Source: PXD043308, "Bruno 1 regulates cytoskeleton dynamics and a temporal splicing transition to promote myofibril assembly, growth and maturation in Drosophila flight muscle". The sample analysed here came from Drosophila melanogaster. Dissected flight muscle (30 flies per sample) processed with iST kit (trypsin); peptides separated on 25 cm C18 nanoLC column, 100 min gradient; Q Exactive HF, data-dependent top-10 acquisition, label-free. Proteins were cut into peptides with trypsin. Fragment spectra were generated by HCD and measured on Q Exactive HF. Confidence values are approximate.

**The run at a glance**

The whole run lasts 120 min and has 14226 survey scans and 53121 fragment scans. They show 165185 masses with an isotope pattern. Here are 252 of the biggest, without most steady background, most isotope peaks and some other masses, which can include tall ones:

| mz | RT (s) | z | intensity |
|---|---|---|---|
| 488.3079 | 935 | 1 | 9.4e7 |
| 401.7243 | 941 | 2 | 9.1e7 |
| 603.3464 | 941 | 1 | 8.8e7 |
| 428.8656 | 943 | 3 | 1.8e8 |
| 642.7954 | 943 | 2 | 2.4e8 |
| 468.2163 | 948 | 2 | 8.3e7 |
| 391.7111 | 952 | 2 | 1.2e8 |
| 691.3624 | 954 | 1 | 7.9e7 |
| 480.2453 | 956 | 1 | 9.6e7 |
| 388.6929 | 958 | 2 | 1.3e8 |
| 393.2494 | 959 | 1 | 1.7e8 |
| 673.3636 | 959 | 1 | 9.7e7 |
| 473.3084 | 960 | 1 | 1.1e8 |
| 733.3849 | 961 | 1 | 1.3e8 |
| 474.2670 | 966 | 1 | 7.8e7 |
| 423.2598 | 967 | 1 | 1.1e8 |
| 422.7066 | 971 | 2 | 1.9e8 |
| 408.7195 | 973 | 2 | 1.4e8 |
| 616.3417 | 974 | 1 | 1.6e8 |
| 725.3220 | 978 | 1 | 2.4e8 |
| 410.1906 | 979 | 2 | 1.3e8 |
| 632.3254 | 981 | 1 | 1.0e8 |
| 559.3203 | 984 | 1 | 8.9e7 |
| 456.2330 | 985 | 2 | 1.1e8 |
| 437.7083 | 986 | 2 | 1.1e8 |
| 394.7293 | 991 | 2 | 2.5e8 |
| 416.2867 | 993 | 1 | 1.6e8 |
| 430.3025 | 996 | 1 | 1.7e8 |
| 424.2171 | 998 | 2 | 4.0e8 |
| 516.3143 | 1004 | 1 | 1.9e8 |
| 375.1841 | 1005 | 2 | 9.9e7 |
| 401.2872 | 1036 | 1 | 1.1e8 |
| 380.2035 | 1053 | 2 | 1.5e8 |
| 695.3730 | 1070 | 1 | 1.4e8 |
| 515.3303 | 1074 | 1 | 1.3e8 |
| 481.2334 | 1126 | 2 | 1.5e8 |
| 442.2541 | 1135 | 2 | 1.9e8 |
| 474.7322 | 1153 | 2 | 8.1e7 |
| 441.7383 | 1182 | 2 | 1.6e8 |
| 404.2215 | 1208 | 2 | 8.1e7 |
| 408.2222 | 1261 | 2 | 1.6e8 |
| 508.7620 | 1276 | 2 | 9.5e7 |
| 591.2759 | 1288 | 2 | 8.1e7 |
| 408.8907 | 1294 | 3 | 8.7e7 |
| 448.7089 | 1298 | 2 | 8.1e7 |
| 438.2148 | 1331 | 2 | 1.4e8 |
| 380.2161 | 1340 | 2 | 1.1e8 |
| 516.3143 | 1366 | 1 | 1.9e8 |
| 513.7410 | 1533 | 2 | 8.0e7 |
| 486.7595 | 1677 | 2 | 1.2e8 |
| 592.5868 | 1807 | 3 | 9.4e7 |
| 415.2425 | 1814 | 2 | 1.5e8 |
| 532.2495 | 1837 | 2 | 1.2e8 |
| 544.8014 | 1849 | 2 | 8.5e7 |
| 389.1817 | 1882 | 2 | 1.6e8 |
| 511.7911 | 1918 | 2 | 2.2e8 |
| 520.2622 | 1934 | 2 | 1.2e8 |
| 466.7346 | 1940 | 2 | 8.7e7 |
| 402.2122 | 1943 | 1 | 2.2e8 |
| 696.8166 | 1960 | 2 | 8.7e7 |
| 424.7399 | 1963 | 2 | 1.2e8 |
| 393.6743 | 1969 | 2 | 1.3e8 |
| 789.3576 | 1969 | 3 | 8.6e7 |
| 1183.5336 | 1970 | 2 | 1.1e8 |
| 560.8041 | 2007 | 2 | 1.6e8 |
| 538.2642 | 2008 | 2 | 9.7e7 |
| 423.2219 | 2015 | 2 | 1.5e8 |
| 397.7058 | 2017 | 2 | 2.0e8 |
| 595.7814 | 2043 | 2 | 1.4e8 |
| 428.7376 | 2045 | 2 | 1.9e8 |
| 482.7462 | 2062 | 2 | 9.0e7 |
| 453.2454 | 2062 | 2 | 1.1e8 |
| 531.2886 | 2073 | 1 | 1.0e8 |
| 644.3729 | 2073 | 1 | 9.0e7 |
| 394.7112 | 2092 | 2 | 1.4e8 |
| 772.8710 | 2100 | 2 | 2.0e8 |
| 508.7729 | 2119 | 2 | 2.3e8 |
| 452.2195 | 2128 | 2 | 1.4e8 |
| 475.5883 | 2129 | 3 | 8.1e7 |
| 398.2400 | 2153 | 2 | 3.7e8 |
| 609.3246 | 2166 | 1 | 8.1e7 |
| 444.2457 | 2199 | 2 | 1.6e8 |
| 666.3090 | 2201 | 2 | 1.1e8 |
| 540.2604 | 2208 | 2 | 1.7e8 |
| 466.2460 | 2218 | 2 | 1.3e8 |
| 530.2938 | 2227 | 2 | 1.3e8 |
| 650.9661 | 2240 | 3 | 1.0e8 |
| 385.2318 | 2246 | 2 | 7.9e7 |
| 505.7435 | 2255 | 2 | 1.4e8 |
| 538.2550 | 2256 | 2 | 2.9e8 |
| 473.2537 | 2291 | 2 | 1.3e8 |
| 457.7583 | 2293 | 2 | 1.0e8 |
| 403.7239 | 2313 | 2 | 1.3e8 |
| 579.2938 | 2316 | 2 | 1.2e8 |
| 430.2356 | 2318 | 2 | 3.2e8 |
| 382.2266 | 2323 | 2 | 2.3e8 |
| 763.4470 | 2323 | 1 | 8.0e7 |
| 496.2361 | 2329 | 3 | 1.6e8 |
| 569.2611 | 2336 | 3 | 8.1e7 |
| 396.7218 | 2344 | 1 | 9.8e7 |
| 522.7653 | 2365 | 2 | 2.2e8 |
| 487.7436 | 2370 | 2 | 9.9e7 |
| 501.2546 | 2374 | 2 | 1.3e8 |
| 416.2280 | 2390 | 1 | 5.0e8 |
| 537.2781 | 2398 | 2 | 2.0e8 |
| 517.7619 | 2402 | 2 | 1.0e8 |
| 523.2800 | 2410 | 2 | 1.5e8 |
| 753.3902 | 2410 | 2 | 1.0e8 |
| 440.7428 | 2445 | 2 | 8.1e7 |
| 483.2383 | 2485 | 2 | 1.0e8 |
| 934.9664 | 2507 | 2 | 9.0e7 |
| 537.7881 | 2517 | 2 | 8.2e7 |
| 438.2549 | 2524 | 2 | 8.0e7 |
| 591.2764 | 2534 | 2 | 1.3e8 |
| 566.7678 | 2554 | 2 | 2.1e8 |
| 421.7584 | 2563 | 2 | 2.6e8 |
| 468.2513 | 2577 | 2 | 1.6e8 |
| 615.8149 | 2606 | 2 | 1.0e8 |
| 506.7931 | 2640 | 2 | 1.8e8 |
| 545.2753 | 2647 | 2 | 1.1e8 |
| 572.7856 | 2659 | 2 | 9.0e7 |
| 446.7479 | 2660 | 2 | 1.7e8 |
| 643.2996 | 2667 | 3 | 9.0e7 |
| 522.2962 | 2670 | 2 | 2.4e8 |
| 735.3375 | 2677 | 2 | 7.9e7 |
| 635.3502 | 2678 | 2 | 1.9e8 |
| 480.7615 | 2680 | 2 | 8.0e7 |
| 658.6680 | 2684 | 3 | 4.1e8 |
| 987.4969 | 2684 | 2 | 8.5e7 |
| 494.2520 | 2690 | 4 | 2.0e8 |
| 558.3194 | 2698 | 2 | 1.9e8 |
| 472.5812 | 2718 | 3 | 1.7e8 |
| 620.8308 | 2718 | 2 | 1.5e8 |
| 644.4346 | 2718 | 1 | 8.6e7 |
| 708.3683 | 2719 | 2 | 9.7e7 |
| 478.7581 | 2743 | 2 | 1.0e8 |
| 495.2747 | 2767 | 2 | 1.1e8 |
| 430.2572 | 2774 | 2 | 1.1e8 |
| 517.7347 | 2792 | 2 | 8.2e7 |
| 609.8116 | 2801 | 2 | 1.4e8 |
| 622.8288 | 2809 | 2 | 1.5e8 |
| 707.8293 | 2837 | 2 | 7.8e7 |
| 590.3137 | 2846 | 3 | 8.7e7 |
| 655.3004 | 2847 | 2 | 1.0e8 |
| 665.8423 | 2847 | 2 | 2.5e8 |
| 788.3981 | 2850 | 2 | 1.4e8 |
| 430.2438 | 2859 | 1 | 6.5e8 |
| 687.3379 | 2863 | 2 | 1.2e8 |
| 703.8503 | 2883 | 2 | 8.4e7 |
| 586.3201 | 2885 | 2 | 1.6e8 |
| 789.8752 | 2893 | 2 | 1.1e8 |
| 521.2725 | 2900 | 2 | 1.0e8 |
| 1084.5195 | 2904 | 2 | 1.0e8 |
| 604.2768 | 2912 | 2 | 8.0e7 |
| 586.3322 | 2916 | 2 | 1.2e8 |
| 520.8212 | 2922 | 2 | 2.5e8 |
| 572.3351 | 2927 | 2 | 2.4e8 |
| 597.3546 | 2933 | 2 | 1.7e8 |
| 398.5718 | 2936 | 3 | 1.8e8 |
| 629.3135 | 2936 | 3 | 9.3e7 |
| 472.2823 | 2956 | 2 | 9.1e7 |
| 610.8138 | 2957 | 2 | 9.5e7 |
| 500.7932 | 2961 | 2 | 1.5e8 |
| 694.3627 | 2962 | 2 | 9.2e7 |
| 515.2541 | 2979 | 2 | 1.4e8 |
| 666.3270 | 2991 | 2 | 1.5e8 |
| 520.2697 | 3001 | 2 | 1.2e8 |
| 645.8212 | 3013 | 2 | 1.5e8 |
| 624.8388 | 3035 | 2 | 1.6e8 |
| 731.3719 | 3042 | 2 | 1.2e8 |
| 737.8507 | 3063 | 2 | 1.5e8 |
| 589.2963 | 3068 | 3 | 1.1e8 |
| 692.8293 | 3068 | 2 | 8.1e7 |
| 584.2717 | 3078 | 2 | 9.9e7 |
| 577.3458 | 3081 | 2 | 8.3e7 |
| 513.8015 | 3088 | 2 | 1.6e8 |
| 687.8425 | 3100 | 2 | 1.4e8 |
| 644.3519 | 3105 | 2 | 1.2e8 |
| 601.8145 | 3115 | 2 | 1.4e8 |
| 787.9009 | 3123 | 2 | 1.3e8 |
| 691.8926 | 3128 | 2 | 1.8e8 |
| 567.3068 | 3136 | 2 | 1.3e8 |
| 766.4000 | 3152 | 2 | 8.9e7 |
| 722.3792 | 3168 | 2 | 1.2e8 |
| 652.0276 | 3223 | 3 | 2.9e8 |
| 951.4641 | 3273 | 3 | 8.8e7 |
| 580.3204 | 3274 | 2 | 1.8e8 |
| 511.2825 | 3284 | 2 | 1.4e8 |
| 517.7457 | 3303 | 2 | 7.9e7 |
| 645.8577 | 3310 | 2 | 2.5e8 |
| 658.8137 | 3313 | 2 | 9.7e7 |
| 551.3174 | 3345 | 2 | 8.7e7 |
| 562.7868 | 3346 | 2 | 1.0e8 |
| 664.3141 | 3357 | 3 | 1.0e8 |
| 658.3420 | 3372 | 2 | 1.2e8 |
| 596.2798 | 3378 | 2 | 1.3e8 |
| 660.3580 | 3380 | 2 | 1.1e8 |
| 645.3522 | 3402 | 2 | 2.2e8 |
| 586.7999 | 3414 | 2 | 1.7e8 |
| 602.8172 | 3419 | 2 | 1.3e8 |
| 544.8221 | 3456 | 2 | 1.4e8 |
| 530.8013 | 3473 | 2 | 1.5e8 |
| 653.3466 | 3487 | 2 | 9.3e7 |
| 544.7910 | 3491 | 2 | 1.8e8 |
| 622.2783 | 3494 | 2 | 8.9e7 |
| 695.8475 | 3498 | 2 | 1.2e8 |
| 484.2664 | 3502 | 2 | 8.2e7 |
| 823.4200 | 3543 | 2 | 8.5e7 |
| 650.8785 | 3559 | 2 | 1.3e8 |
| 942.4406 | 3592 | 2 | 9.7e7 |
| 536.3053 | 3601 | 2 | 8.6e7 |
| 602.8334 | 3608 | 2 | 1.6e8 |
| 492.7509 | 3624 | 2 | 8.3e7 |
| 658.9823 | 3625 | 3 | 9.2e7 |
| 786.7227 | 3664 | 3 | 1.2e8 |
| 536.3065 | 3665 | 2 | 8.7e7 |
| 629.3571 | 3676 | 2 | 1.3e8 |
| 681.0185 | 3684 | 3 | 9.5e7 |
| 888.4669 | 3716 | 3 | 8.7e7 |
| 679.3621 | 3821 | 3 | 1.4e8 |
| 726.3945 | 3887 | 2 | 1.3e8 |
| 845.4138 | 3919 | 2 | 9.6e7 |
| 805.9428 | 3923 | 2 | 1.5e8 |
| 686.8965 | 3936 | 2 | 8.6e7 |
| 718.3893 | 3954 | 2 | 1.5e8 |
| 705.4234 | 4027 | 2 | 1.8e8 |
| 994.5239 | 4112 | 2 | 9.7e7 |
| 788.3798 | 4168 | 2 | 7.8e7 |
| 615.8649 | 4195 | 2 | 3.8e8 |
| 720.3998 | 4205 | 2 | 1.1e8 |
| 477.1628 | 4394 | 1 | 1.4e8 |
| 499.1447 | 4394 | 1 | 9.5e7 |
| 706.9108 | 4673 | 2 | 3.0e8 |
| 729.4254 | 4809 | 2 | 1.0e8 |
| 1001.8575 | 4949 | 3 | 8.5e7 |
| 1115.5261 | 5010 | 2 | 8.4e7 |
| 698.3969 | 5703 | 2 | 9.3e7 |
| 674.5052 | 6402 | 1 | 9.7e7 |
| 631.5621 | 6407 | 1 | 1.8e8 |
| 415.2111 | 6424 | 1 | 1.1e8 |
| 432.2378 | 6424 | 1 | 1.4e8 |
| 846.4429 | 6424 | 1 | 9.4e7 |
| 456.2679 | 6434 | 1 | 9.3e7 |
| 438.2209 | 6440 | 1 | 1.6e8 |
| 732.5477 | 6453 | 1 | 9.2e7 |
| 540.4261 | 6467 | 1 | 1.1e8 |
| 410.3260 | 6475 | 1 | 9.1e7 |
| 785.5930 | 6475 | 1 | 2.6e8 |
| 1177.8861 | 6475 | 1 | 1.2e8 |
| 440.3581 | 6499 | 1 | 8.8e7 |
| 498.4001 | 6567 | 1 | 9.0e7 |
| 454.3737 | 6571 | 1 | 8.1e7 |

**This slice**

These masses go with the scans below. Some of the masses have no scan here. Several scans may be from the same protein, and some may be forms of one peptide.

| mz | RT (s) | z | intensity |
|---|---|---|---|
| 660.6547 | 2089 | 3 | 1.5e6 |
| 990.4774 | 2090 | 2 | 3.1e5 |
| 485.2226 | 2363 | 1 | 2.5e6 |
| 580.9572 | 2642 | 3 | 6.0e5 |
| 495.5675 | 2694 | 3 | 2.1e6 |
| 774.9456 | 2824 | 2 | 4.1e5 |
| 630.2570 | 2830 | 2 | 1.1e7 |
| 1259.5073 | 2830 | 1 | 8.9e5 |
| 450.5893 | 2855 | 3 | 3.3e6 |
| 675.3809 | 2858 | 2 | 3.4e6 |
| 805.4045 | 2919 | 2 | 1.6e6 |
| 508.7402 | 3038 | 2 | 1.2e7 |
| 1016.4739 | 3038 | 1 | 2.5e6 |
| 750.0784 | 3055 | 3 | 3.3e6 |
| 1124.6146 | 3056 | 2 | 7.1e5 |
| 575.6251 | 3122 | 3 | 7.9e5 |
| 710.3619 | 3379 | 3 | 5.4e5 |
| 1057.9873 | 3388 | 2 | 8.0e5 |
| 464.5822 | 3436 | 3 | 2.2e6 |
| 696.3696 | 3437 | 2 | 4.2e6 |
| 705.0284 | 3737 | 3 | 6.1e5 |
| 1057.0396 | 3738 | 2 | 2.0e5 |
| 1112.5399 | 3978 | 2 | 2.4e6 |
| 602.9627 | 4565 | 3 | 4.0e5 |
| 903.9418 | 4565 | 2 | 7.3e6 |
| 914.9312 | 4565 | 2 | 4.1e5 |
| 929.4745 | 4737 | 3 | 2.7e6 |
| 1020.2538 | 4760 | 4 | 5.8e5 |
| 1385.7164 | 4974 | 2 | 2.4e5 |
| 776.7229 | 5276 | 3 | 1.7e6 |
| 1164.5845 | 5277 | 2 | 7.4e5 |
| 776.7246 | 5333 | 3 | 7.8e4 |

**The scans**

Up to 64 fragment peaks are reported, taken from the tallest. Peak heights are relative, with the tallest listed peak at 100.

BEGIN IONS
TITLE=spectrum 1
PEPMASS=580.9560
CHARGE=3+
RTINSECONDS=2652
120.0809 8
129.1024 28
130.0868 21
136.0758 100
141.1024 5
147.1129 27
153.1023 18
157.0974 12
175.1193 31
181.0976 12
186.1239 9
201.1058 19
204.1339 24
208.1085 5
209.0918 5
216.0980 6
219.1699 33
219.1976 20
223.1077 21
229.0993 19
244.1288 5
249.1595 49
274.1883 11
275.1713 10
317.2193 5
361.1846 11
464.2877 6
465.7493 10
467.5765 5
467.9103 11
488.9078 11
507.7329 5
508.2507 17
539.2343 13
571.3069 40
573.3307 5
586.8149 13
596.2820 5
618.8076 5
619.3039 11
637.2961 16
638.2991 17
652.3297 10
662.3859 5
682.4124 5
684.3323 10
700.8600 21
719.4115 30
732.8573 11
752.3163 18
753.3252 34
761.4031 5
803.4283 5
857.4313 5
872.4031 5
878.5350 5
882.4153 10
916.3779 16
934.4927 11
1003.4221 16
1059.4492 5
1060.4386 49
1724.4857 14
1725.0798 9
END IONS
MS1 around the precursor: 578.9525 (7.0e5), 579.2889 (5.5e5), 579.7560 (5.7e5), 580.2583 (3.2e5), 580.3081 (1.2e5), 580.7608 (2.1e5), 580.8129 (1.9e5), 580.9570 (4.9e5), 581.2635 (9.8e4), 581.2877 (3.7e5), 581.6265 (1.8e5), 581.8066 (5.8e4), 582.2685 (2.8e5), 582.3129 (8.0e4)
Assigned peaks: y1-H2O 129.1024 | y1-NH3 130.0868 | imm(Y) 136.0758 | y1 147.1129 | y2-H2O 186.1239 | y2 204.1339 | a2 249.1595 | y3 275.1713 | y13 3+ 488.9078 | y6 573.3307 | y11-CH4SO 2+ 586.8149 | y11 2+ 618.8076 | y12-CH4SO 2+ 652.3297 | y12 2+ 684.3323 | y13-CH4SO 2+ 700.8600 | y13 2+ 732.8573 | y8 857.4313
Sequences that fit:
1) LYPMIEHM[Oxidation]HANLAGK, probability 98%
Further peaks fit a co-eluting peptide: QPSQGPTFGIK (2+, m/z 580.31): y3 317.2193 | y4 464.2877 | y6 662.3859 | y7 719.4115 | y9 934.4927

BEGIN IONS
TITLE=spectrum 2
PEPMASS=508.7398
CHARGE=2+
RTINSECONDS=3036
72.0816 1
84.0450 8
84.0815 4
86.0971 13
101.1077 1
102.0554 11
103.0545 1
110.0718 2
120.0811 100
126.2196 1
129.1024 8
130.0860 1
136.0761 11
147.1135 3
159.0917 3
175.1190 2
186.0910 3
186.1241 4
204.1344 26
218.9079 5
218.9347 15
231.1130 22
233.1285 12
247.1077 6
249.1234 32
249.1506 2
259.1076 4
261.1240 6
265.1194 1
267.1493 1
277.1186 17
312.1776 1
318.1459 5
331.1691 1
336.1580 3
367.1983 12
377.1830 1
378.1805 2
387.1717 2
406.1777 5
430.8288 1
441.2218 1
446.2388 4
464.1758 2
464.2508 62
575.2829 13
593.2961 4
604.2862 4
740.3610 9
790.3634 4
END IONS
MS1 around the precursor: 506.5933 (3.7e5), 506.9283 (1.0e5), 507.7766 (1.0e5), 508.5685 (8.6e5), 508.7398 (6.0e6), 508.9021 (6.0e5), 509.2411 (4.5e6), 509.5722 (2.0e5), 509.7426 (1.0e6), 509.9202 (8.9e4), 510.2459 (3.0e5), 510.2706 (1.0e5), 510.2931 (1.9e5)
Assigned peaks: imm(E-H2O) 84.0450 | imm(K-NH3) 84.0815 | imm(K) 101.1077 | a1 102.0554 | imm(F) 120.0811 | y1-H2O 129.1024 | y1-NH3 130.0860 | imm(Y) 136.0761 | y1 147.1135 | y2-H2O 186.1241 | y2 204.1344 | int. PY-CO 233.1285 | a2 249.1234 | b2-H2O 259.1076 | int. PY 261.1240 | b2 277.1186 | int. PYG 318.1459 | y3 367.1983 | b3-H2O 406.1777 | y4-H2O 446.2388 | y4 464.2508 | y5-H2O 575.2829 | y5 593.2961 | y6 740.3610
Sequences that fit:
1) EFFEPYGK, probability 99%

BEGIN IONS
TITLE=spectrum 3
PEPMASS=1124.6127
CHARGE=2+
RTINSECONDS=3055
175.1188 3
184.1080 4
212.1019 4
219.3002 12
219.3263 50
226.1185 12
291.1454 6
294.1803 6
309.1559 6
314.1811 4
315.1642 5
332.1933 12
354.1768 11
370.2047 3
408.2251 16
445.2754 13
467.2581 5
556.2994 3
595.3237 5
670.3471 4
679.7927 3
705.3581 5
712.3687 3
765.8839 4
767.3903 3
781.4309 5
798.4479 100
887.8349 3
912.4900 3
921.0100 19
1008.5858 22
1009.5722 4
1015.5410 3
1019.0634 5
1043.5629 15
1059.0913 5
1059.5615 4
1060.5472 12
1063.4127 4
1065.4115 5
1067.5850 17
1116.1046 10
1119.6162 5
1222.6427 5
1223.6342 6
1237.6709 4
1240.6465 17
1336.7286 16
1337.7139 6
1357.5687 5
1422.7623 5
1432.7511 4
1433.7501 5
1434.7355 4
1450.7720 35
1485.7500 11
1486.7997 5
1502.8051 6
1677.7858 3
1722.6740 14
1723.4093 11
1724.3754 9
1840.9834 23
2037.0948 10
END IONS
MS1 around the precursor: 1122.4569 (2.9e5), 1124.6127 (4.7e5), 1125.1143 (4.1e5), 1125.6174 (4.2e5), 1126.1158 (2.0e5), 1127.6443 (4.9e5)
Assigned peaks: a2 184.1080 | b2 212.1019 | int. PQ 226.1185 | b3-H2O 291.1454 | int. PPV 294.1803 | b3 309.1559 | y3-H2O 314.1811 | y3-NH3 315.1642 | y3 332.1933 | int. PQQ 354.1768 | int. QQL 370.2047 | b4 408.2251 | y4 445.2754 | int. IPQQ 467.2581 | y5-NH3 556.2994 | y7-NH3 781.4309 | y7 798.4479 | y16-NH3 2+ 912.4900 | y16 2+ 921.0100 | y9 1008.5858 | y18 2+ 1019.0634 | y19-NH3 2+ 1059.0913 | y19 2+ 1067.5850 | precursor-NH3 2+ 1116.1046 | y10-NH3 1119.6162 | b11-H2O 1222.6427 | b11-NH3 1223.6342 | y11 1237.6709 | b11 1240.6465 | b12 1337.7139 | b13-H2O 1432.7511 | b13-NH3 1433.7501 | b13 1450.7720 | y13 1502.8051 | y16 1840.9834 | y18 2037.0948
Sequences that fit:
1) NPPVPQLHQTQPIPQQLQGK, probability 99%

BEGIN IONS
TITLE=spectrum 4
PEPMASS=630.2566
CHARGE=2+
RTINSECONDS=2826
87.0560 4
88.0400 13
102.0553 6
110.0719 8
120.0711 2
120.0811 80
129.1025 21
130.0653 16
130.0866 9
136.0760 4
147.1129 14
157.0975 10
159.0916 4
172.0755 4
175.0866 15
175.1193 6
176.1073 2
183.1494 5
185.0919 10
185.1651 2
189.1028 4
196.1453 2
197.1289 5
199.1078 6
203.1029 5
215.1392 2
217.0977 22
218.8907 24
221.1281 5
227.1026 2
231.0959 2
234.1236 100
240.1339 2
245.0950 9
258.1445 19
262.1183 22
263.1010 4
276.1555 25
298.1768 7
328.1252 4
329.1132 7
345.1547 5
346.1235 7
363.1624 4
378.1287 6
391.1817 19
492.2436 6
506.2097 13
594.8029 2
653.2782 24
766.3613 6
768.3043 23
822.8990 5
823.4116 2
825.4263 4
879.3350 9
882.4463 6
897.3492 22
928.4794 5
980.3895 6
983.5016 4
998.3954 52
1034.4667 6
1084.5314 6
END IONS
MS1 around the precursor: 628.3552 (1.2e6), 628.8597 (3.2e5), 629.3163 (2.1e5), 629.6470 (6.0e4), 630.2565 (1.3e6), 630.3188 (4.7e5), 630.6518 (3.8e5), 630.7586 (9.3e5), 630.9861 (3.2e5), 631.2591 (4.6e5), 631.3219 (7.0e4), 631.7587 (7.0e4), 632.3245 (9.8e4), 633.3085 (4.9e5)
Assigned peaks: a1 87.0560 | imm(D) 88.0400 | imm(E) 102.0553 | imm(F) 120.0811 | y1-H2O 129.1025 | y1-NH3 130.0866 | y1 147.1129 | int. TE-CO 203.1029 | int. TE 231.0959 | a2 234.1236 | b2-NH3 245.0950 | y2-H2O 258.1445 | b2 262.1183 | int. DF 263.1010 | y2 276.1555 | b3-H2O 345.1547 | int. TED 346.1235 | b3 363.1624 | int. DFD 378.1287 | y3 391.1817 | y4 506.2097 | y5 653.2782 | y6 768.3043 | y7-H2O 879.3350 | y7 897.3492 | y8-H2O 980.3895 | y8 998.3954
Sequences that fit:
1) NFTEDFDDEK, probability 99%
Further peaks fit a co-eluting peptide: SPLFTTSATTGPHVESTR (3+, m/z 630.32): y1 175.1193 | b2 185.0919 | b3 298.1768 | y4 492.2436 | y7 825.4263 | y8 882.4463 | y10 1084.5314

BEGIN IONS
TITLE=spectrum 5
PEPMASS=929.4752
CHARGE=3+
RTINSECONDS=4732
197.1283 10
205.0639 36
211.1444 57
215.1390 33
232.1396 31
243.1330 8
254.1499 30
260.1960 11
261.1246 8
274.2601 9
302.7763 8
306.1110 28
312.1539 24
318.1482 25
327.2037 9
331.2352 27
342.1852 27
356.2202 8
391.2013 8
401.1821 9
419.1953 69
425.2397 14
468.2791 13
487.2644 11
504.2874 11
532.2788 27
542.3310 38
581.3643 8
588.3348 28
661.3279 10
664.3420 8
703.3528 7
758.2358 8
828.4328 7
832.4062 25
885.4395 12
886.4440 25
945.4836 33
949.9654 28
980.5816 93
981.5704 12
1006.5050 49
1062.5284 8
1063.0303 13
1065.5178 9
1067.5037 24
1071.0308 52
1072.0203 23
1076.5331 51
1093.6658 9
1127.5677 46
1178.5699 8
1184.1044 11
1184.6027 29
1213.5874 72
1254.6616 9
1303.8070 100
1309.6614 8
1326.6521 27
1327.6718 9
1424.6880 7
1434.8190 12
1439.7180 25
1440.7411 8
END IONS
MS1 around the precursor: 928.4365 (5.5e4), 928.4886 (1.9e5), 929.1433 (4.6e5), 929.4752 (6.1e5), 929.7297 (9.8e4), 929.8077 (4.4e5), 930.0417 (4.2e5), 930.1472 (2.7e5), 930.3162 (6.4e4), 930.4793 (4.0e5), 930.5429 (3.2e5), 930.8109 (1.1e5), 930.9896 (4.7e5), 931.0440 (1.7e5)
Assigned peaks: b2-H2O 197.1283 | int. GM[Oxidation] 205.0639 | b2 215.1390 | int. LE 243.1330 | b3-H2O 254.1499 | y2 260.1960 | int. M[Oxidation]L 261.1246 | int. TGM[Oxidation] 306.1110 | int. GM[Oxidation]L 318.1482 | y3 331.2352 | int. LLE 356.2202 | a4 391.2013 | b4-H2O 401.1821 | b4 419.1953 | b5-CH4SO 468.2791 | a5 504.2874 | b5 532.2788 | b6-CH4SO 581.3643 | y5 588.3348 | y6 703.3528 | y14 2+ 828.4328 | y7 832.4062 | y15 2+ 885.4395 | y8 945.4836 | y16 2+ 949.9654 | y17 2+ 1006.5050 | y18-NH3 2+ 1062.5284 | y18-NH3 2+ M+1 1063.0303 | y18 2+ 1071.0308 | y9 1076.5331 | y19 2+ 1127.5677 | y20 2+ 1184.1044 | y20 2+ M+1 1184.6027 | y10 1213.5874 | y11-NH3 1309.6614 | y11 1326.6521 | y23-H2O 2+ 1327.6718
Sequences that fit:
1) ITGM[Oxidation]LLEIENSELLHMIEDQEALK with an M+1 precursor, probability 99%

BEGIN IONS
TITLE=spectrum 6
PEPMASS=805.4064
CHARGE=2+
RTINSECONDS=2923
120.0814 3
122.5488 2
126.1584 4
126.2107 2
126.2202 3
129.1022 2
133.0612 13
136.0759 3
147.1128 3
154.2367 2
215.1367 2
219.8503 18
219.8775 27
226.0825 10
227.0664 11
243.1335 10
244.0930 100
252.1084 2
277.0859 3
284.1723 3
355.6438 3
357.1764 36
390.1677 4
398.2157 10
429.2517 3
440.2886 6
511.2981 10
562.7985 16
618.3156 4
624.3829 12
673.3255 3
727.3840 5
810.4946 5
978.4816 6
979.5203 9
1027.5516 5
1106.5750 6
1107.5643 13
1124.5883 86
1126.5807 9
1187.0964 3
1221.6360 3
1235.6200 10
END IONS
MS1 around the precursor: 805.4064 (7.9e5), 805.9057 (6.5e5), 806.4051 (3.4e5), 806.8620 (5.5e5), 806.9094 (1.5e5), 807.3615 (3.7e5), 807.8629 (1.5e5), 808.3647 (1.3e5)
Assigned peaks: y1-H2O 129.1022 | y1 147.1128 | b2-H2O 226.0825 | b2-NH3 227.0664 | int. LE 243.1335 | b2 244.0930 | int. NH 252.1084 | y2 284.1723 | b3 357.1764 | y3 398.2157 | int. VLLN 440.2886 | y4 511.2981 | y10 2+ 562.7985 | y11-H2O 2+ 618.3156 | y5 624.3829 | y10-H2O 1106.5750 | y10-NH3 1107.5643 | y10 1124.5883 | y11-H2O 1235.6200
Sequences that fit:
1) DQLEPGC[Carbamidomethyl]SVLLNHK, probability 99%

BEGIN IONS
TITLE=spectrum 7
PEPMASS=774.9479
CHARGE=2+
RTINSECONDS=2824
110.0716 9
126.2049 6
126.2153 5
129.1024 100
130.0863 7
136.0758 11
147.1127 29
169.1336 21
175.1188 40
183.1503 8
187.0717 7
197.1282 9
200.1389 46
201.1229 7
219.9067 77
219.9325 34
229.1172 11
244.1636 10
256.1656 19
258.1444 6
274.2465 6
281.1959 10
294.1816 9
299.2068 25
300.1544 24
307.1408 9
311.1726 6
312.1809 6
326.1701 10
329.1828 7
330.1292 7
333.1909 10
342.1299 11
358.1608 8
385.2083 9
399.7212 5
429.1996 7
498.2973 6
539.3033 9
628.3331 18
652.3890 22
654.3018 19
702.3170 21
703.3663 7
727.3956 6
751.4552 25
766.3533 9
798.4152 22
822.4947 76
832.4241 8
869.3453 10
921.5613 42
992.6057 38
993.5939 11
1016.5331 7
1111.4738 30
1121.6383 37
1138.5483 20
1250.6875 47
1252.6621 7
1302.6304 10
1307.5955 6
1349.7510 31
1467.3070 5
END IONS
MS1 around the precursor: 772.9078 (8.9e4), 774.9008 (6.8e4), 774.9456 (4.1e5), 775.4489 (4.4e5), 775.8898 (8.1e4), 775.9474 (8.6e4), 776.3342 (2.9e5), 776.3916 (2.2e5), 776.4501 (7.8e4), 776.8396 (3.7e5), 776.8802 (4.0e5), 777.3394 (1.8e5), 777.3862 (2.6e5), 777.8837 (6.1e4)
Assigned peaks: imm(H) 110.0716 | y1 175.1188 | b2 200.1389 | int. VE-CO 201.1229 | int. VE 229.1172 | b3-H2O 281.1959 | b3 299.2068 | int. EAV 300.1544 | y2 312.1809 | int. EEA 330.1292 | int. VEE 358.1608 | b8 2+ 399.7212 | int. VEEA 429.1996 | y4 539.3033 | b6 628.3331 | y5 652.3890 | b7 727.3956 | y6 751.4552 | y7 822.4947 | y8 921.5613 | y9 992.6057 | y10 1121.6383 | y11 1250.6875 | y12 1349.7510
Sequences that fit:
1) AKVEEAVAVLQVHR, probability 99%

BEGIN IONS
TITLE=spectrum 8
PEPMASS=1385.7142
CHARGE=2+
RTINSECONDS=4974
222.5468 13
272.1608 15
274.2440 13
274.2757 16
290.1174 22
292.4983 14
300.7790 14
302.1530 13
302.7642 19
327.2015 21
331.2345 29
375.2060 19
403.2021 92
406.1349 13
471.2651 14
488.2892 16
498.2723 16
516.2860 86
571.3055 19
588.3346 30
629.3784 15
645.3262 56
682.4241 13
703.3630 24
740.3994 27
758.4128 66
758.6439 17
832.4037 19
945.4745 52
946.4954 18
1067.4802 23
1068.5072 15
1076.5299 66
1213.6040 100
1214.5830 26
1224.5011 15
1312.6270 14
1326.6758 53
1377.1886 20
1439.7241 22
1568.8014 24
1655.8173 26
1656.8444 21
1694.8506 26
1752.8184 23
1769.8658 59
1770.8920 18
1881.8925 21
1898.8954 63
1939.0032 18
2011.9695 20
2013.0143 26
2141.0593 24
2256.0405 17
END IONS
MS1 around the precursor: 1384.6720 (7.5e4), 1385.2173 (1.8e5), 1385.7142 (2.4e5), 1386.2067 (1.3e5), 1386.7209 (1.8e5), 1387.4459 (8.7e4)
Assigned peaks: b3 272.1608 | int. TGM 290.1174 | int. GML 302.1530 | y3 331.2345 | a4 375.2060 | b4 403.2021 | a5 488.2892 | b5-H2O 498.2723 | b5 516.2860 | y5-NH3 571.3055 | y5 588.3346 | b6 629.3784 | y6 703.3630 | b7-H2O 740.3994 | b7 758.4128 | y7 832.4037 | y9 1076.5299 | y10 1213.6040 | y11 1326.6758 | y13 1568.8014 | y14 1655.8173 | y15 1769.8658 | y16-NH3 1881.8925 | y16 1898.8954 | y18 2141.0593
Sequences that fit:
1) ITGMLLEIENSELLHMIEDQEALK with an M+1 precursor, probability 99%

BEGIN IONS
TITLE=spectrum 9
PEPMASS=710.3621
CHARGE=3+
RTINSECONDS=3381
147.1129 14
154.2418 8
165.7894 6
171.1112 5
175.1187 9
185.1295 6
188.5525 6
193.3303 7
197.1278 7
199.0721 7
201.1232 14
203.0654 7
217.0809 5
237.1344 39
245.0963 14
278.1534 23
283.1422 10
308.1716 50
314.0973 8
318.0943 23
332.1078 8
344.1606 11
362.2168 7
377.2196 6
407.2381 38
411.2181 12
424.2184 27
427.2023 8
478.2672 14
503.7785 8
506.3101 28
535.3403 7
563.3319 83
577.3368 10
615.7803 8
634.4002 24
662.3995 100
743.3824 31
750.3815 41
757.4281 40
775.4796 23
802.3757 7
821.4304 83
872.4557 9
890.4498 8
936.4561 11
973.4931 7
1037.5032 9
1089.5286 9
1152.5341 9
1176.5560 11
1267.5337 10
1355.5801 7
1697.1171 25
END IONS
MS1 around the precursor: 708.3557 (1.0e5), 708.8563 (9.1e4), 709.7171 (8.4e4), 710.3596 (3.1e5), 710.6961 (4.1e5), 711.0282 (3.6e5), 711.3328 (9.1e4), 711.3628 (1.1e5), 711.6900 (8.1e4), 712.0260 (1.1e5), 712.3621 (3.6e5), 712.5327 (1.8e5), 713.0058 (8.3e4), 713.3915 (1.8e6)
Assigned peaks: y1 147.1129 | int. AV 171.1112 | int. DT-H2O 199.0721 | int. LS 201.1232 | int. SD 203.0654 | int. DT 217.0809 | b2 237.1344 | int. PM[Oxidation] 245.0963 | y2 278.1534 | b3 308.1716 | int. DDT-H2O 314.0973 | int. SDD 318.0943 | int. DDT 332.1078 | y3 377.2196 | b4 407.2381 | y7 2+ 411.2181 | y4 478.2672 | b5 506.3101 | b6 563.3319 | y5 577.3368 | a7 634.4002 | b7 662.3995 | y7-CH4SO 757.4281 | b8 775.4796 | y7 821.4304 | y8-CH4SO 872.4557 | y8 936.4561 | y9 1037.5032 | y10 1152.5341 | y11 1267.5337
Sequences that fit:
1) VHAVVGVLSDDTDPM[Oxidation]VTVMK, probability 99%

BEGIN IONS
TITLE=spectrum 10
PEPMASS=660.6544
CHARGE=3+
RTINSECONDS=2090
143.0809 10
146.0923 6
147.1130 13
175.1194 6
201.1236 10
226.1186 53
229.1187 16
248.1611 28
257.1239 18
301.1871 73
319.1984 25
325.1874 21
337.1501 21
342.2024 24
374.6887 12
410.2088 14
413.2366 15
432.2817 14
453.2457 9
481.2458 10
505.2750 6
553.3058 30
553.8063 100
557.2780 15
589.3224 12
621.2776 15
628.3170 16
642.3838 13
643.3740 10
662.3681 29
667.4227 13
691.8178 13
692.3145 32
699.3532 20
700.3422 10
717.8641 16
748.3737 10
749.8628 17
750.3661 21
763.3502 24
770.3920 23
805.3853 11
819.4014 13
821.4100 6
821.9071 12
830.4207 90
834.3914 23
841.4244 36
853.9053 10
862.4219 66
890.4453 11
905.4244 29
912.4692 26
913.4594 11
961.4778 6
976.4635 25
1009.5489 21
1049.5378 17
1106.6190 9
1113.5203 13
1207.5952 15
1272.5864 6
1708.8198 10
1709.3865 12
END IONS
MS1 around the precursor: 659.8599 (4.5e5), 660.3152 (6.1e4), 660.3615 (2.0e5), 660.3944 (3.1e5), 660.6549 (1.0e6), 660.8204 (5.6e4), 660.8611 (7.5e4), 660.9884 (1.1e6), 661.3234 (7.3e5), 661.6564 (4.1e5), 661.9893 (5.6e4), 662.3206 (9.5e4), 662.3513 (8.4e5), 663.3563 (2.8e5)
Assigned peaks: y1 175.1194 | b3 257.1239 | int. PQV 325.1874 | b4-NH3 337.1501 | int. QPQV 453.2457 | y5-CH4SO 557.2780 | y5 621.2776 | y6-CH4SO 628.3170 | y14-NH3 2+ 691.8178 | y6 692.3145 | y7-CH4SO 699.3532 | y15-CH4SO 2+ 717.8641 | b8-H2O 748.3737 | y15 2+ 749.8628 | y15 2+ M+1 750.3661 | y7 763.3502 | y8-CH4SO 770.3920 | y16-NH3 2+ 805.3853 | y17-CH4SO 2+ 830.4207 | y8 834.3914 | y9-CH4SO 841.4244 | y17-NH3 2+ 853.9053 | y17 2+ 862.4219 | y9 905.4244 | y10-CH4SO 912.4692 | y10 976.4635 | y11 1113.5203 | y13-CH4SO 1207.5952
Sequences that fit:
1) GAQPQVQGTHAAAAAANNM[Oxidation]R, probability 99%

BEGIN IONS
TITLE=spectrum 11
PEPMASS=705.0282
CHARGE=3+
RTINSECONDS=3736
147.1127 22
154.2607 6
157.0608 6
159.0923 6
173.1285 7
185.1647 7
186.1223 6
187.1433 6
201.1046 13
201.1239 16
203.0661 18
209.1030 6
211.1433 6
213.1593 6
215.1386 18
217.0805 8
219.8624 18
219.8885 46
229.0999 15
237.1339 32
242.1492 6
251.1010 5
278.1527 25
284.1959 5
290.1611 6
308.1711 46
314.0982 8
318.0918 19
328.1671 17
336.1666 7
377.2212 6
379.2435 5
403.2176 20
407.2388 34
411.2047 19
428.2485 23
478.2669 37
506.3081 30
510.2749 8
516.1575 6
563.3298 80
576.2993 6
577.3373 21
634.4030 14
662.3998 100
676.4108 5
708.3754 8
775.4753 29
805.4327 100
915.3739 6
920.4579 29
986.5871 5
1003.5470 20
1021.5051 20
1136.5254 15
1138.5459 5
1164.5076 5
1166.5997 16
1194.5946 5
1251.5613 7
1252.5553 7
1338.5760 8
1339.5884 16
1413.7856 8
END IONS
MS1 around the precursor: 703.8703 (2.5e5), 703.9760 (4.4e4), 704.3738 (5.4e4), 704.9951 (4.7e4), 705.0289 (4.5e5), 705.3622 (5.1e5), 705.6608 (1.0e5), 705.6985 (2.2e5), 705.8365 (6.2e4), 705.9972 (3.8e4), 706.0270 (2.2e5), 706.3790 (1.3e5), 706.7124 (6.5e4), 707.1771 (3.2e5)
Compared with scan 9, this peptide measures about 16.00 Da lighter. Recurring here: that scan's b6, b7, b8, y1, y2, y3, y4 and y5. Shifted by that mass, divided by the ion's charge: that scan's y7 to 805.4327, y7 2+ to 403.2176, y8 to 920.4579, y9 to 1021.5051, y10 to 1136.5254.
Assigned peaks: y1 147.1127 | int. LS-CO 173.1285 | int. VL-CO 185.1647 | int. PM-CO 201.1046 | int. LS 201.1239 | int. SD 203.0661 | int. HA 209.1030 | int. VL 213.1593 | int. DT 217.0805 | int. PM 229.0999 | b2 237.1339 | y2 278.1527 | b3-H2O 290.1611 | b3 308.1711 | int. SDD 318.0918 | int. PMV 328.1671 | y3 377.2212 | b8-H2O 2+ 379.2435 | y7 2+ 403.2176 | b4 407.2388 | y4 478.2669 | b5 506.3081 | b6 563.3298 | y5 577.3373 | a7 634.4030 | b7 662.3998 | y6 708.3754 | b8 775.4753 | y7 805.4327 | y8 920.4579 | y9 1021.5051 | y10 1136.5254 | y11 1251.5613 | y11 M+1 1252.5553 | y12 1338.5760
Sequences that fit:
1) VHAVVGVLSDDTDPMVTVMK, probability 99%

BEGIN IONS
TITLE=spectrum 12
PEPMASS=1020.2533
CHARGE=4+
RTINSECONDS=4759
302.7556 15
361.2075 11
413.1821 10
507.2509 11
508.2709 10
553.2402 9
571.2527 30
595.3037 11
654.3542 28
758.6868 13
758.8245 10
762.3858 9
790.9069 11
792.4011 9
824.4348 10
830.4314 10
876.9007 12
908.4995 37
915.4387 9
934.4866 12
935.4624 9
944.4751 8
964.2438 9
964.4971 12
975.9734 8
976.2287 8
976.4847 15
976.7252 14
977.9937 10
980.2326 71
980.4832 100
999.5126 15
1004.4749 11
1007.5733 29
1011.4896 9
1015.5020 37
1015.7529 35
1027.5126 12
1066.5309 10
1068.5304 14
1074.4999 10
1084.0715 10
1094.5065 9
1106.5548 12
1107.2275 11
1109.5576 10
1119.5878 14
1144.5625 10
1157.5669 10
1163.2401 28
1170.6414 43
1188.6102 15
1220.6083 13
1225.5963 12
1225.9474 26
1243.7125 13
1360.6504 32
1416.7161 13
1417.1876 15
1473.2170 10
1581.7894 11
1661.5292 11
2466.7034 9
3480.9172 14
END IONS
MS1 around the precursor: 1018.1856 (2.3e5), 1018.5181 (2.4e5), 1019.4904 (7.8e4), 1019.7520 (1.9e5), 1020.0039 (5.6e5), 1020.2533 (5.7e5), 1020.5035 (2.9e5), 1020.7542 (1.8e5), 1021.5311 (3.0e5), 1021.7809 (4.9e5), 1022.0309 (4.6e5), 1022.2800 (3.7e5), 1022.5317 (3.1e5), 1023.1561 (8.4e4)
Assigned peaks: y3 361.2075 | y4 508.2709 | b6-H2O 571.2527 | y5 595.3037 | y11 2+ 654.3542 | y13 2+ 762.3858 | y14 2+ 790.9069 | y22 3+ 792.4011 | y23 3+ 830.4314 | y8 908.4995 | y17 2+ 934.4866 | y18 2+ 977.9937 | y36 4+ 980.2326 | y36 4+ M+1 980.4832 | y9 1007.5733 | precursor-NH3 4+ 1015.5020 | precursor-NH3 4+ M+1 1015.7529 | y19 2+ 1027.5126 | y29 3+ 1068.5304 | y20 2+ 1084.0715 | y21 2+ 1119.5878 | y32 3+ 1163.2401 | y10 1170.6414 | y26 2+ 1416.7161
Sequences that fit:
1) GTPM[Oxidation]SVGNLEEIIDDNHAIVSTSVGSEHYVSILSFVDK with an M+2 precursor, probability 70%
2) GTPM[Oxidation]SVGNLEEIIDDN[Deamidated]HAIVSTSVGSEHYVSILSFVDK with an M+1 precursor, probability 20%
The 1 Da shift has two readings: isotope or deamidation.

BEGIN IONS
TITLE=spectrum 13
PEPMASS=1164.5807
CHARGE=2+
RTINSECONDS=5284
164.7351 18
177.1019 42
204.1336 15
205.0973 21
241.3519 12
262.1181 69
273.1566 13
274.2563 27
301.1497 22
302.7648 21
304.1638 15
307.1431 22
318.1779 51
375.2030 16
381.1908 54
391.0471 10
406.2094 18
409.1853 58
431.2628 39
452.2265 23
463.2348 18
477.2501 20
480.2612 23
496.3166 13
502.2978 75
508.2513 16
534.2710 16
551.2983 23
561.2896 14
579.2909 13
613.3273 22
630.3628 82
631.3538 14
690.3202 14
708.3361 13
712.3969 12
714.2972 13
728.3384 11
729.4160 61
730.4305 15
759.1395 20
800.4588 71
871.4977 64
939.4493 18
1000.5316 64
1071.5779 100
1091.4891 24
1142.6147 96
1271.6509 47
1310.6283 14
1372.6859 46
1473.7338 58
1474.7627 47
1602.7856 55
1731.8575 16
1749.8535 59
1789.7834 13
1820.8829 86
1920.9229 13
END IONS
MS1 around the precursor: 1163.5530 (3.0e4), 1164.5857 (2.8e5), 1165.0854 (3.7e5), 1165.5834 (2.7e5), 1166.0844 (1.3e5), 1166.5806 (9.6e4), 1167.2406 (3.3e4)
Assigned peaks: a2 177.1019 | y2 204.1336 | b2 205.0973 | b3 262.1181 | y3-NH3 301.1497 | int. GFV 304.1638 | y3 318.1779 | int. GFVA 375.2030 | a4 381.1908 | b4 409.1853 | y4 431.2628 | a5 480.2612 | y5 502.2978 | b5 508.2513 | a6 551.2983 | b6-H2O 561.2896 | b6 579.2909 | y6-NH3 613.3273 | y6 630.3628 | y7-NH3 712.3969 | y7 729.4160 | y8 800.4588 | y9 871.4977 | y10 1000.5316 | y11 1071.5779 | y12 1142.6147 | y13 1271.6509 | y14 1372.6859 | y15 1473.7338 | y16 1602.7856 | y17-H2O 1731.8575 | y17 1749.8535 | y18 1820.8829
Sequences that fit:
1) GFGFVAFETTEAAEAAVQALNGK, probability 99%

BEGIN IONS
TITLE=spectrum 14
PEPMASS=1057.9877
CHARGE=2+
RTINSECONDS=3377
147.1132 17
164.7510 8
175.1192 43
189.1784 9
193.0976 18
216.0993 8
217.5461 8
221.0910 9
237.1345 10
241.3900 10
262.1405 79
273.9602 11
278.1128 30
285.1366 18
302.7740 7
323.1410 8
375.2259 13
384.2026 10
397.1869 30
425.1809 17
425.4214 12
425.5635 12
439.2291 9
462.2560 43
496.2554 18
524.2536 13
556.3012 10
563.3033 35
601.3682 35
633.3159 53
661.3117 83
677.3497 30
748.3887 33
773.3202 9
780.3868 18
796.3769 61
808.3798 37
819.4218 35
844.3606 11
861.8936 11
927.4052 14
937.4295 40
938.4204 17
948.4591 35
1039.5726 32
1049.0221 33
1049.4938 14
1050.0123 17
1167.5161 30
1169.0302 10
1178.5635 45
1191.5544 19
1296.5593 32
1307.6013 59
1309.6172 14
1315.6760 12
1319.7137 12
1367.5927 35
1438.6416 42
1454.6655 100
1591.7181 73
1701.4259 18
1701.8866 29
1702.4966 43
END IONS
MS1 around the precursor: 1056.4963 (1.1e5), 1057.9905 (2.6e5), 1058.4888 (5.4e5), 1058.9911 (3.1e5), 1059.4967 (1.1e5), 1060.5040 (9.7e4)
Assigned peaks: y1 147.1132 | a2 193.0976 | int. NT 216.0993 | b2 221.0910 | int. VH 237.1345 | y2 262.1405 | b3 278.1128 | int. HF 285.1366 | y3 375.2259 | int. FVH 384.2026 | a4 397.1869 | b4 425.1809 | y4 462.2560 | a5 496.2554 | b5 524.2536 | y5 563.3033 | a6 633.3159 | b6 661.3117 | y6 677.3497 | y7 748.3887 | a7 780.3868 | y14 2+ 796.3769 | b7 808.3798 | y8 819.4218 | b8 937.4295 | y9 948.4591 | precursor-NH3 2+ 1049.4938 | b10 1167.5161 | y11 1178.5635 | b11 1296.5593 | y12 1307.6013 | b12 1367.5927 | b13 1438.6416 | y13 1454.6655 | y14 1591.7181
Sequences that fit:
1) GYGFVHFETEEAANTSIDK, probability 99%

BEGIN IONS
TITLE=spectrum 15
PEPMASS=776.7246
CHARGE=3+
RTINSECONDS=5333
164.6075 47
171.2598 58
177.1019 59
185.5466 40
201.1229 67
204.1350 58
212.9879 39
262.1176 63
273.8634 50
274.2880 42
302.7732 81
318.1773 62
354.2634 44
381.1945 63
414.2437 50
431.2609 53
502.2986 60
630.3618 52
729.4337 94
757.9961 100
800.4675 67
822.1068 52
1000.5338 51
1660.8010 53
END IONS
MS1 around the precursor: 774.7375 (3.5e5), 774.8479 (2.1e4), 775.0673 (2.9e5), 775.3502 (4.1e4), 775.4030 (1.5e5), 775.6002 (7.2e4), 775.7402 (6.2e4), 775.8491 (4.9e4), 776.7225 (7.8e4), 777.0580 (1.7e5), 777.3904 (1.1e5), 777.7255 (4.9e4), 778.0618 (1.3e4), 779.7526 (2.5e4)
The same neutral mass as scan 13, in a different charge state. The peaks in common include that scan's b3, y2, y3, y4, y5, y6, y8 and y10.
Assigned peaks: a2 177.1019 | y2 204.1350 | b3 262.1176 | y3 318.1773 | y4 431.2609 | y5 502.2986 | y6 630.3618 | y7 729.4337 | y8 800.4675 | y10 1000.5338
Sequences that fit:
1) GFGFVAFETTEAAEAAVQALNGK, probability 90%

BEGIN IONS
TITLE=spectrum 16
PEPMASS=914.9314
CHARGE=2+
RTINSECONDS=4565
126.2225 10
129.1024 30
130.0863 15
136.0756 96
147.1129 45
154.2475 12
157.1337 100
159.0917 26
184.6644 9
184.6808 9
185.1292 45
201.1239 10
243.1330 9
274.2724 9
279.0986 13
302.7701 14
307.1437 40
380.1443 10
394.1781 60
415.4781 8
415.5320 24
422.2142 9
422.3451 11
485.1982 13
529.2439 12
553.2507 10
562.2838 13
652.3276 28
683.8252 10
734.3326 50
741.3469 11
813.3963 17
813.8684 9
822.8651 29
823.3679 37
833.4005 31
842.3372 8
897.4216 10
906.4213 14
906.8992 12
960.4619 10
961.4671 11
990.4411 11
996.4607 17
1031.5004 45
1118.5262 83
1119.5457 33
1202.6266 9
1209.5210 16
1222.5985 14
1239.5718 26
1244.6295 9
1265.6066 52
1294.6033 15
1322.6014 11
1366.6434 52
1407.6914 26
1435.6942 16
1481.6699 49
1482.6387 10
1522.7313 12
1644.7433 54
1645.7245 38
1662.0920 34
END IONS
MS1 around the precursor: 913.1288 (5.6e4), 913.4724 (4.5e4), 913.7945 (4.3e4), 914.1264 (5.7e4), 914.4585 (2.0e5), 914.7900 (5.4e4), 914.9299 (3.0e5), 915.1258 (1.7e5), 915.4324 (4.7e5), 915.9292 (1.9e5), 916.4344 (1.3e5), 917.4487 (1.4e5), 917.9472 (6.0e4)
Assigned peaks: nothing assigned
Sequences that fit: unknown

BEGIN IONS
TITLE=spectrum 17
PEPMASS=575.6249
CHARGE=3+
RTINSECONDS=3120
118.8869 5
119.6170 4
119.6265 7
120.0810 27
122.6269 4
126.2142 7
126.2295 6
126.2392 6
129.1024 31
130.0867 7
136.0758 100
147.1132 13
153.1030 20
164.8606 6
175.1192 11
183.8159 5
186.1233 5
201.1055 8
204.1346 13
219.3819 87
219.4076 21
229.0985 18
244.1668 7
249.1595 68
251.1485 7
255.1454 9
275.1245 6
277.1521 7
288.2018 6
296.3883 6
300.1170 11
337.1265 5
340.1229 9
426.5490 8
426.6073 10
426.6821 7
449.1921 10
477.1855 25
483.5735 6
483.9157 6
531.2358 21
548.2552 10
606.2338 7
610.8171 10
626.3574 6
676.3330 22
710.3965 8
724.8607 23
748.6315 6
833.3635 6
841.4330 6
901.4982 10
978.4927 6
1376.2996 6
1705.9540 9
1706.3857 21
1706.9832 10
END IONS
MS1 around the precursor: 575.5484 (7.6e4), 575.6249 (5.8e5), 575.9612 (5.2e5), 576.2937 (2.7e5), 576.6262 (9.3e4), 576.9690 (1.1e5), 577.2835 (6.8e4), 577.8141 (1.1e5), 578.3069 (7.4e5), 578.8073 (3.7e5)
Compared with scan 1, this peptide measures about 15.99 Da lighter. Shared peaks include scan 1's y1 and y2. Shifted by that mass, divided by the ion's charge: scan 1's y8 to 841.4330, y11 2+ to 610.8171, y12 2+ to 676.3330, y13 2+ to 724.8607, y13 3+ to 483.5735.
Assigned peaks: y1-H2O 129.1024 | y1-NH3 130.0867 | imm(Y) 136.0758 | y1 147.1132 | y2-H2O 186.1233 | y2 204.1346 | a2 249.1595 | b2 277.1521 | y13 3+ 483.5735 | y11 2+ 610.8171 | y12 2+ 676.3330 | y7 710.3965 | y13 2+ 724.8607 | y8 841.4330 | y9 978.4927
Sequences that fit:
1) LYPMIEHMHANLAGK, probability 99%

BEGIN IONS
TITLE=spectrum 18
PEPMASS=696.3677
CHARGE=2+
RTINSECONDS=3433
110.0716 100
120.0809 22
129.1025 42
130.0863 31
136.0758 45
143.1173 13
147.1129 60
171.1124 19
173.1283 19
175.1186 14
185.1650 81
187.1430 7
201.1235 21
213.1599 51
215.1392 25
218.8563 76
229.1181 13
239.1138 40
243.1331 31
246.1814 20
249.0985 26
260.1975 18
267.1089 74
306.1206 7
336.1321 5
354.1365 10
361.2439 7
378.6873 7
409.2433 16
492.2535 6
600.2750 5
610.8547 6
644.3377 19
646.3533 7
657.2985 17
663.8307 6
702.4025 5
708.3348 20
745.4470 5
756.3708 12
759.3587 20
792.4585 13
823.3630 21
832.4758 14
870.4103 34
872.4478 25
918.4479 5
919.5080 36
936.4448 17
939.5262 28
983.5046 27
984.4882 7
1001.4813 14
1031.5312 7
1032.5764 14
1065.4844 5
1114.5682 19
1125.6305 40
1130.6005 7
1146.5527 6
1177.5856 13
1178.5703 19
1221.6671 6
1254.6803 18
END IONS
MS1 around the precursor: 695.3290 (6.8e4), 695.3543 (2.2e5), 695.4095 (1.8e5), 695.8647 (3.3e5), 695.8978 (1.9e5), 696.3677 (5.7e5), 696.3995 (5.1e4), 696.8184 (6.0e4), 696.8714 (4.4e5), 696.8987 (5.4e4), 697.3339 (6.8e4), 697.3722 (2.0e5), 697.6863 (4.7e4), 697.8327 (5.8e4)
Assigned peaks: imm(H) 110.0716 | imm(F) 120.0809 | y1-H2O 129.1025 | y1-NH3 130.0863 | imm(Y) 136.0758 | y1 147.1129 | a2 239.1138 | y2 246.1814 | b2-H2O 249.0985 | b2 267.1089 | b3-H2O 336.1321 | b3 354.1365 | b7 2+ 378.6873 | y3 409.2433 | b9 2+ 492.2535 | b5 600.2750 | b6 657.2985 | b7 756.3708 | y7 792.4585 | b8 870.4103 | y8 939.5262 | b9 983.5046 | y10 1125.6305 | b10 1146.5527 | y11 1254.6803
Sequences that fit:
1) HESVFGVNLYVK, probability 99%
Further peaks fit a co-eluting peptide: LVLELDGETVM[Oxidation]R (2+, m/z 695.87): y1 175.1186 | b2 213.1599 | y6 708.3348 | y7 823.3630 | y8 936.4448 | y9 1065.4844 | y10 1178.5703

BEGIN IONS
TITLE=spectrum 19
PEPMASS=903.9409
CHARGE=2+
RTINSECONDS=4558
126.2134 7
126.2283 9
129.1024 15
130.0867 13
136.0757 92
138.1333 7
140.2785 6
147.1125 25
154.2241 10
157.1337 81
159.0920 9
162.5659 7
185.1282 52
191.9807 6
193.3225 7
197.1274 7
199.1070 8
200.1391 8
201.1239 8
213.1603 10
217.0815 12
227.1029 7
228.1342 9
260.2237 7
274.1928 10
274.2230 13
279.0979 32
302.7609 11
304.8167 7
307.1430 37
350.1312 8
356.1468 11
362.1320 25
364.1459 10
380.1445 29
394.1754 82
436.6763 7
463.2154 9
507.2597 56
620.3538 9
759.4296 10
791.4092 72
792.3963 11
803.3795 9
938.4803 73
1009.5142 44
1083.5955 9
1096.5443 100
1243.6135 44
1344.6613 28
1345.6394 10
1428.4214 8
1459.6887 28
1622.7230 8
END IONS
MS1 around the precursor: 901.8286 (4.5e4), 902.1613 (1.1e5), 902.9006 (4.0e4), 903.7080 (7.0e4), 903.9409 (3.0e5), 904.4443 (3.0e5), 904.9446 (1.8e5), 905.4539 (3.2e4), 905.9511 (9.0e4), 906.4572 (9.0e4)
Assigned peaks: y1-H2O 129.1024 | y1-NH3 130.0867 | imm(Y) 136.0757 | y1 147.1125 | a2 157.1337 | b2 185.1282 | int. NI-CO 200.1391 | int. LS 201.1239 | int. DT 217.0815 | int. NI 228.1342 | int. YD 279.0979 | y2 307.1430 | int. YDT-H2O 362.1320 | int. YDT 380.1445 | y3 394.1754 | b4 463.2154 | y4 507.2597 | y7 791.4092 | y8 938.4803 | y9 1009.5142 | y10 1096.5443 | y11 1243.6135 | y12 1344.6613 | y13 1459.6887
Sequences that fit:
1) AIYDTFSAFGNILSC[Carbamidomethyl]K, probability 99%

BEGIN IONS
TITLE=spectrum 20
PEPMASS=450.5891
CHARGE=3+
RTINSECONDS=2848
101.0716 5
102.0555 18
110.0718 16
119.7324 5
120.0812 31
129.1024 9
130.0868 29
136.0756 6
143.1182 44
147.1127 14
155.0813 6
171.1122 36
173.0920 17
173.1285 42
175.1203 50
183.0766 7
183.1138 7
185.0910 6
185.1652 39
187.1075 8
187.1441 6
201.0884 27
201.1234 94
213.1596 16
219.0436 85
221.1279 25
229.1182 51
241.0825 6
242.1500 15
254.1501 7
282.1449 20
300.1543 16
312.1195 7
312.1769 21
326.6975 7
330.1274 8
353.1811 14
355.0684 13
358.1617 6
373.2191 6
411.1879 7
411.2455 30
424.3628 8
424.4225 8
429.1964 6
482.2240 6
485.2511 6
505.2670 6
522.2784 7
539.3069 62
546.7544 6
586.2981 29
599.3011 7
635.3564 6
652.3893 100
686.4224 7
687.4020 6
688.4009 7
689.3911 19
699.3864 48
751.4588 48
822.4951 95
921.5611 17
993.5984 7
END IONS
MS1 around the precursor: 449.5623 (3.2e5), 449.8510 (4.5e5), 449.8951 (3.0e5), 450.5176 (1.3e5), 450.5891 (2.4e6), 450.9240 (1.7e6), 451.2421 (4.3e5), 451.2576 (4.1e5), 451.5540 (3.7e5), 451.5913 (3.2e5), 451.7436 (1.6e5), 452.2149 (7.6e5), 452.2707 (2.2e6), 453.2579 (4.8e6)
Compared with scan 7, the neutral mass is about 199.14 Da lighter. The peaks in common include that scan's y1, y2, y4, y5, y6, y7 and y8. Moved by the same mass: that scan's b6 to 429.1964 (b4 here).
Assigned peaks: imm(Q) 101.0716 | imm(E) 102.0555 | imm(H) 110.0718 | int. AV-CO 143.1182 | int. AV 171.1122 | int. EA-CO 173.0920 | y1 175.1203 | int. EA-H2O 183.0766 | int. VL-CO 185.1652 | int. EA 201.0884 | a2 201.1234 | int. VL 213.1596 | b2 229.1182 | int. LQ 242.1500 | int. EAV-H2O 282.1449 | int. EAV 300.1543 | int. EEA-H2O 312.1195 | y2 312.1769 | y5 2+ 326.6975 | int. EEA 330.1274 | b3 358.1617 | b4-H2O 411.1879 | y3 411.2455 | b4 429.1964 | y4-NH3 522.2784 | y4 539.3069 | b6 599.3011 | y5-NH3 635.3564 | y5 652.3893 | y6 751.4588 | y7 822.4951 | y8 921.5611
Sequences that fit:
1) VEEAVAVLQVHR, probability 99%

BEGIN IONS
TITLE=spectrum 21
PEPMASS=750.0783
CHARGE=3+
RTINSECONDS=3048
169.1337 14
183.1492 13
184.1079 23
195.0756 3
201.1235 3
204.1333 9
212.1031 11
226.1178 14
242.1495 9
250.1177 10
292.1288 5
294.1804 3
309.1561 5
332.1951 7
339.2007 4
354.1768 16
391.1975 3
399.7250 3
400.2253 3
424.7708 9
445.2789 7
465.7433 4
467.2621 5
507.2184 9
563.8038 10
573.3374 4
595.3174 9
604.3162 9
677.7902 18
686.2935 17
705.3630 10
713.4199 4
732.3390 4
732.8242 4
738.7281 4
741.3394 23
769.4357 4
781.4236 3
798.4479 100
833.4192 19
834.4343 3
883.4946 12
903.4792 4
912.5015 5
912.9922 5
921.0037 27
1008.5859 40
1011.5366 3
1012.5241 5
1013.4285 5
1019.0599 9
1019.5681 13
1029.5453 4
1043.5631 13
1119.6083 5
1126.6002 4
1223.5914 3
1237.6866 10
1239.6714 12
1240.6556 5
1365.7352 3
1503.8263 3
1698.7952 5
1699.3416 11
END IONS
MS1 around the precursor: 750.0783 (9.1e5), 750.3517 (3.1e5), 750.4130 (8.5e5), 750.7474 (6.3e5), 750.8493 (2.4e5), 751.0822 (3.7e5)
The same neutral mass as scan 3, in a different charge state and at about the same time. The peaks in common include scan 3's b11, y3, y4, y7, y9, y11, y16 2+ and y18 2+.
Assigned peaks: a2 184.1079 | b2-NH3 195.0756 | y2 204.1333 | b2 212.1031 | int. PQ 226.1178 | int. QL 242.1495 | b3-NH3 292.1288 | int. PPV 294.1804 | b3 309.1561 | y3 332.1951 | int. PQL 339.2007 | int. PQQ 354.1768 | b4-NH3 391.1975 | y7 2+ 399.7250 | y7 2+ M+1 400.2253 | y4 445.2789 | int. IPQQ 467.2621 | y5 573.3374 | int. PQQLQ 595.3174 | int. PQLHQ 604.3162 | y7-NH3 781.4236 | y7 798.4479 | b8 883.4946 | y16-NH3 2+ 912.5015 | y16 2+ 921.0037 | y9 1008.5859 | b9 1011.5366 | y18 2+ 1019.0599 | y18 2+ M+1 1019.5681 | y10-NH3 1119.6083 | y11 1237.6866 | b11 1240.6556 | y12 1365.7352
Sequences that fit:
1) NPPVPQLHQTQPIPQQLQGK, probability 99%

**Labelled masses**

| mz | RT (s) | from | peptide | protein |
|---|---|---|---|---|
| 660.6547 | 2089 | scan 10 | GAQPQVQGTHAAAAAANNM[Oxidation]R | pAbp |
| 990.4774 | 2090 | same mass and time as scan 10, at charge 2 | GAQPQVQGTHAAAAAANNM[Oxidation]R | pAbp |
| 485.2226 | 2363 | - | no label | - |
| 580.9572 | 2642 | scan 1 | LYPMIEHM[Oxidation]HANLAGK | pAbp |
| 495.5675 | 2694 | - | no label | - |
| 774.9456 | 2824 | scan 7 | AKVEEAVAVLQVHR | pAbp |
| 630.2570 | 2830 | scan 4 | NFTEDFDDEK | pAbp |
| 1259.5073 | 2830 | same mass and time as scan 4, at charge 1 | NFTEDFDDEK | pAbp |
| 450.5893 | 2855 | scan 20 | VEEAVAVLQVHR | pAbp |
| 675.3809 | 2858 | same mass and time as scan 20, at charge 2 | VEEAVAVLQVHR | pAbp |
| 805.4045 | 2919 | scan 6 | DQLEPGC[Carbamidomethyl]SVLLNHK | Rpt2 |
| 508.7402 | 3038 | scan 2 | EFFEPYGK | pAbp |
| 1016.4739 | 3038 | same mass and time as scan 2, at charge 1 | EFFEPYGK | pAbp |
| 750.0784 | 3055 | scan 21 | NPPVPQLHQTQPIPQQLQGK | pAbp |
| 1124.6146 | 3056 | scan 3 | NPPVPQLHQTQPIPQQLQGK | pAbp |
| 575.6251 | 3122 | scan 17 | LYPMIEHMHANLAGK | pAbp |
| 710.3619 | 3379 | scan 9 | VHAVVGVLSDDTDPM[Oxidation]VTVMK | Rpt2 |
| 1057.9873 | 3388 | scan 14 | GYGFVHFETEEAANTSIDK | pAbp |
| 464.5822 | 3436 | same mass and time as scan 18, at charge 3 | HESVFGVNLYVK | pAbp |
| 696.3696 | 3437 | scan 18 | HESVFGVNLYVK | pAbp |
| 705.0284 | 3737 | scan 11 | VHAVVGVLSDDTDPMVTVMK | Rpt2 |
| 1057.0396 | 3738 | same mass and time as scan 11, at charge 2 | VHAVVGVLSDDTDPMVTVMK | Rpt2 |
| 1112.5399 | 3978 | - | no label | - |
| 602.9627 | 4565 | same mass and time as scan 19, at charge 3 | AIYDTFSAFGNILSC[Carbamidomethyl]K | pAbp |
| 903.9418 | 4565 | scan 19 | AIYDTFSAFGNILSC[Carbamidomethyl]K | pAbp |
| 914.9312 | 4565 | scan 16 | no label | - |
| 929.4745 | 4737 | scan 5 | ITGM[Oxidation]LLEIENSELLHMIEDQEALK with an M+1 precursor | pAbp |
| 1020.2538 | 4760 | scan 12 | GTPM[Oxidation]SVGNLEEIIDDNHAIVSTSVGSEHYVSILSFVDK with an M+2 precursor (uncertain) | Rpt2 |
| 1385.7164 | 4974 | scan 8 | ITGMLLEIENSELLHMIEDQEALK with an M+1 precursor | pAbp |
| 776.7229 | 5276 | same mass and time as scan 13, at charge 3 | GFGFVAFETTEAAEAAVQALNGK | pAbp |
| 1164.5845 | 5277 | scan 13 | GFGFVAFETTEAAEAAVQALNGK | pAbp |
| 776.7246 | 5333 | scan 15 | GFGFVAFETTEAAEAAVQALNGK | pAbp |

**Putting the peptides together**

- Scans 1, 2, 3, 4, 5, 7, 8, 10, 13, 14, 15, 17, 18, 19, 20 and 21: 12 peptides of Polyadenylate-binding protein (pAbp, P21187). These scans cover residues 105-120, 131-149, 189-198, 201-208, 224-246, 281-292, 469-488, 531-550 and 576-628 of its 634 residues.
- Scans 6, 9, 11 and 12: 3 peptides of 26S proteasome regulatory subunit 4 (Rpt2, P48601). These scans cover residues 103-174 of its 439 residues.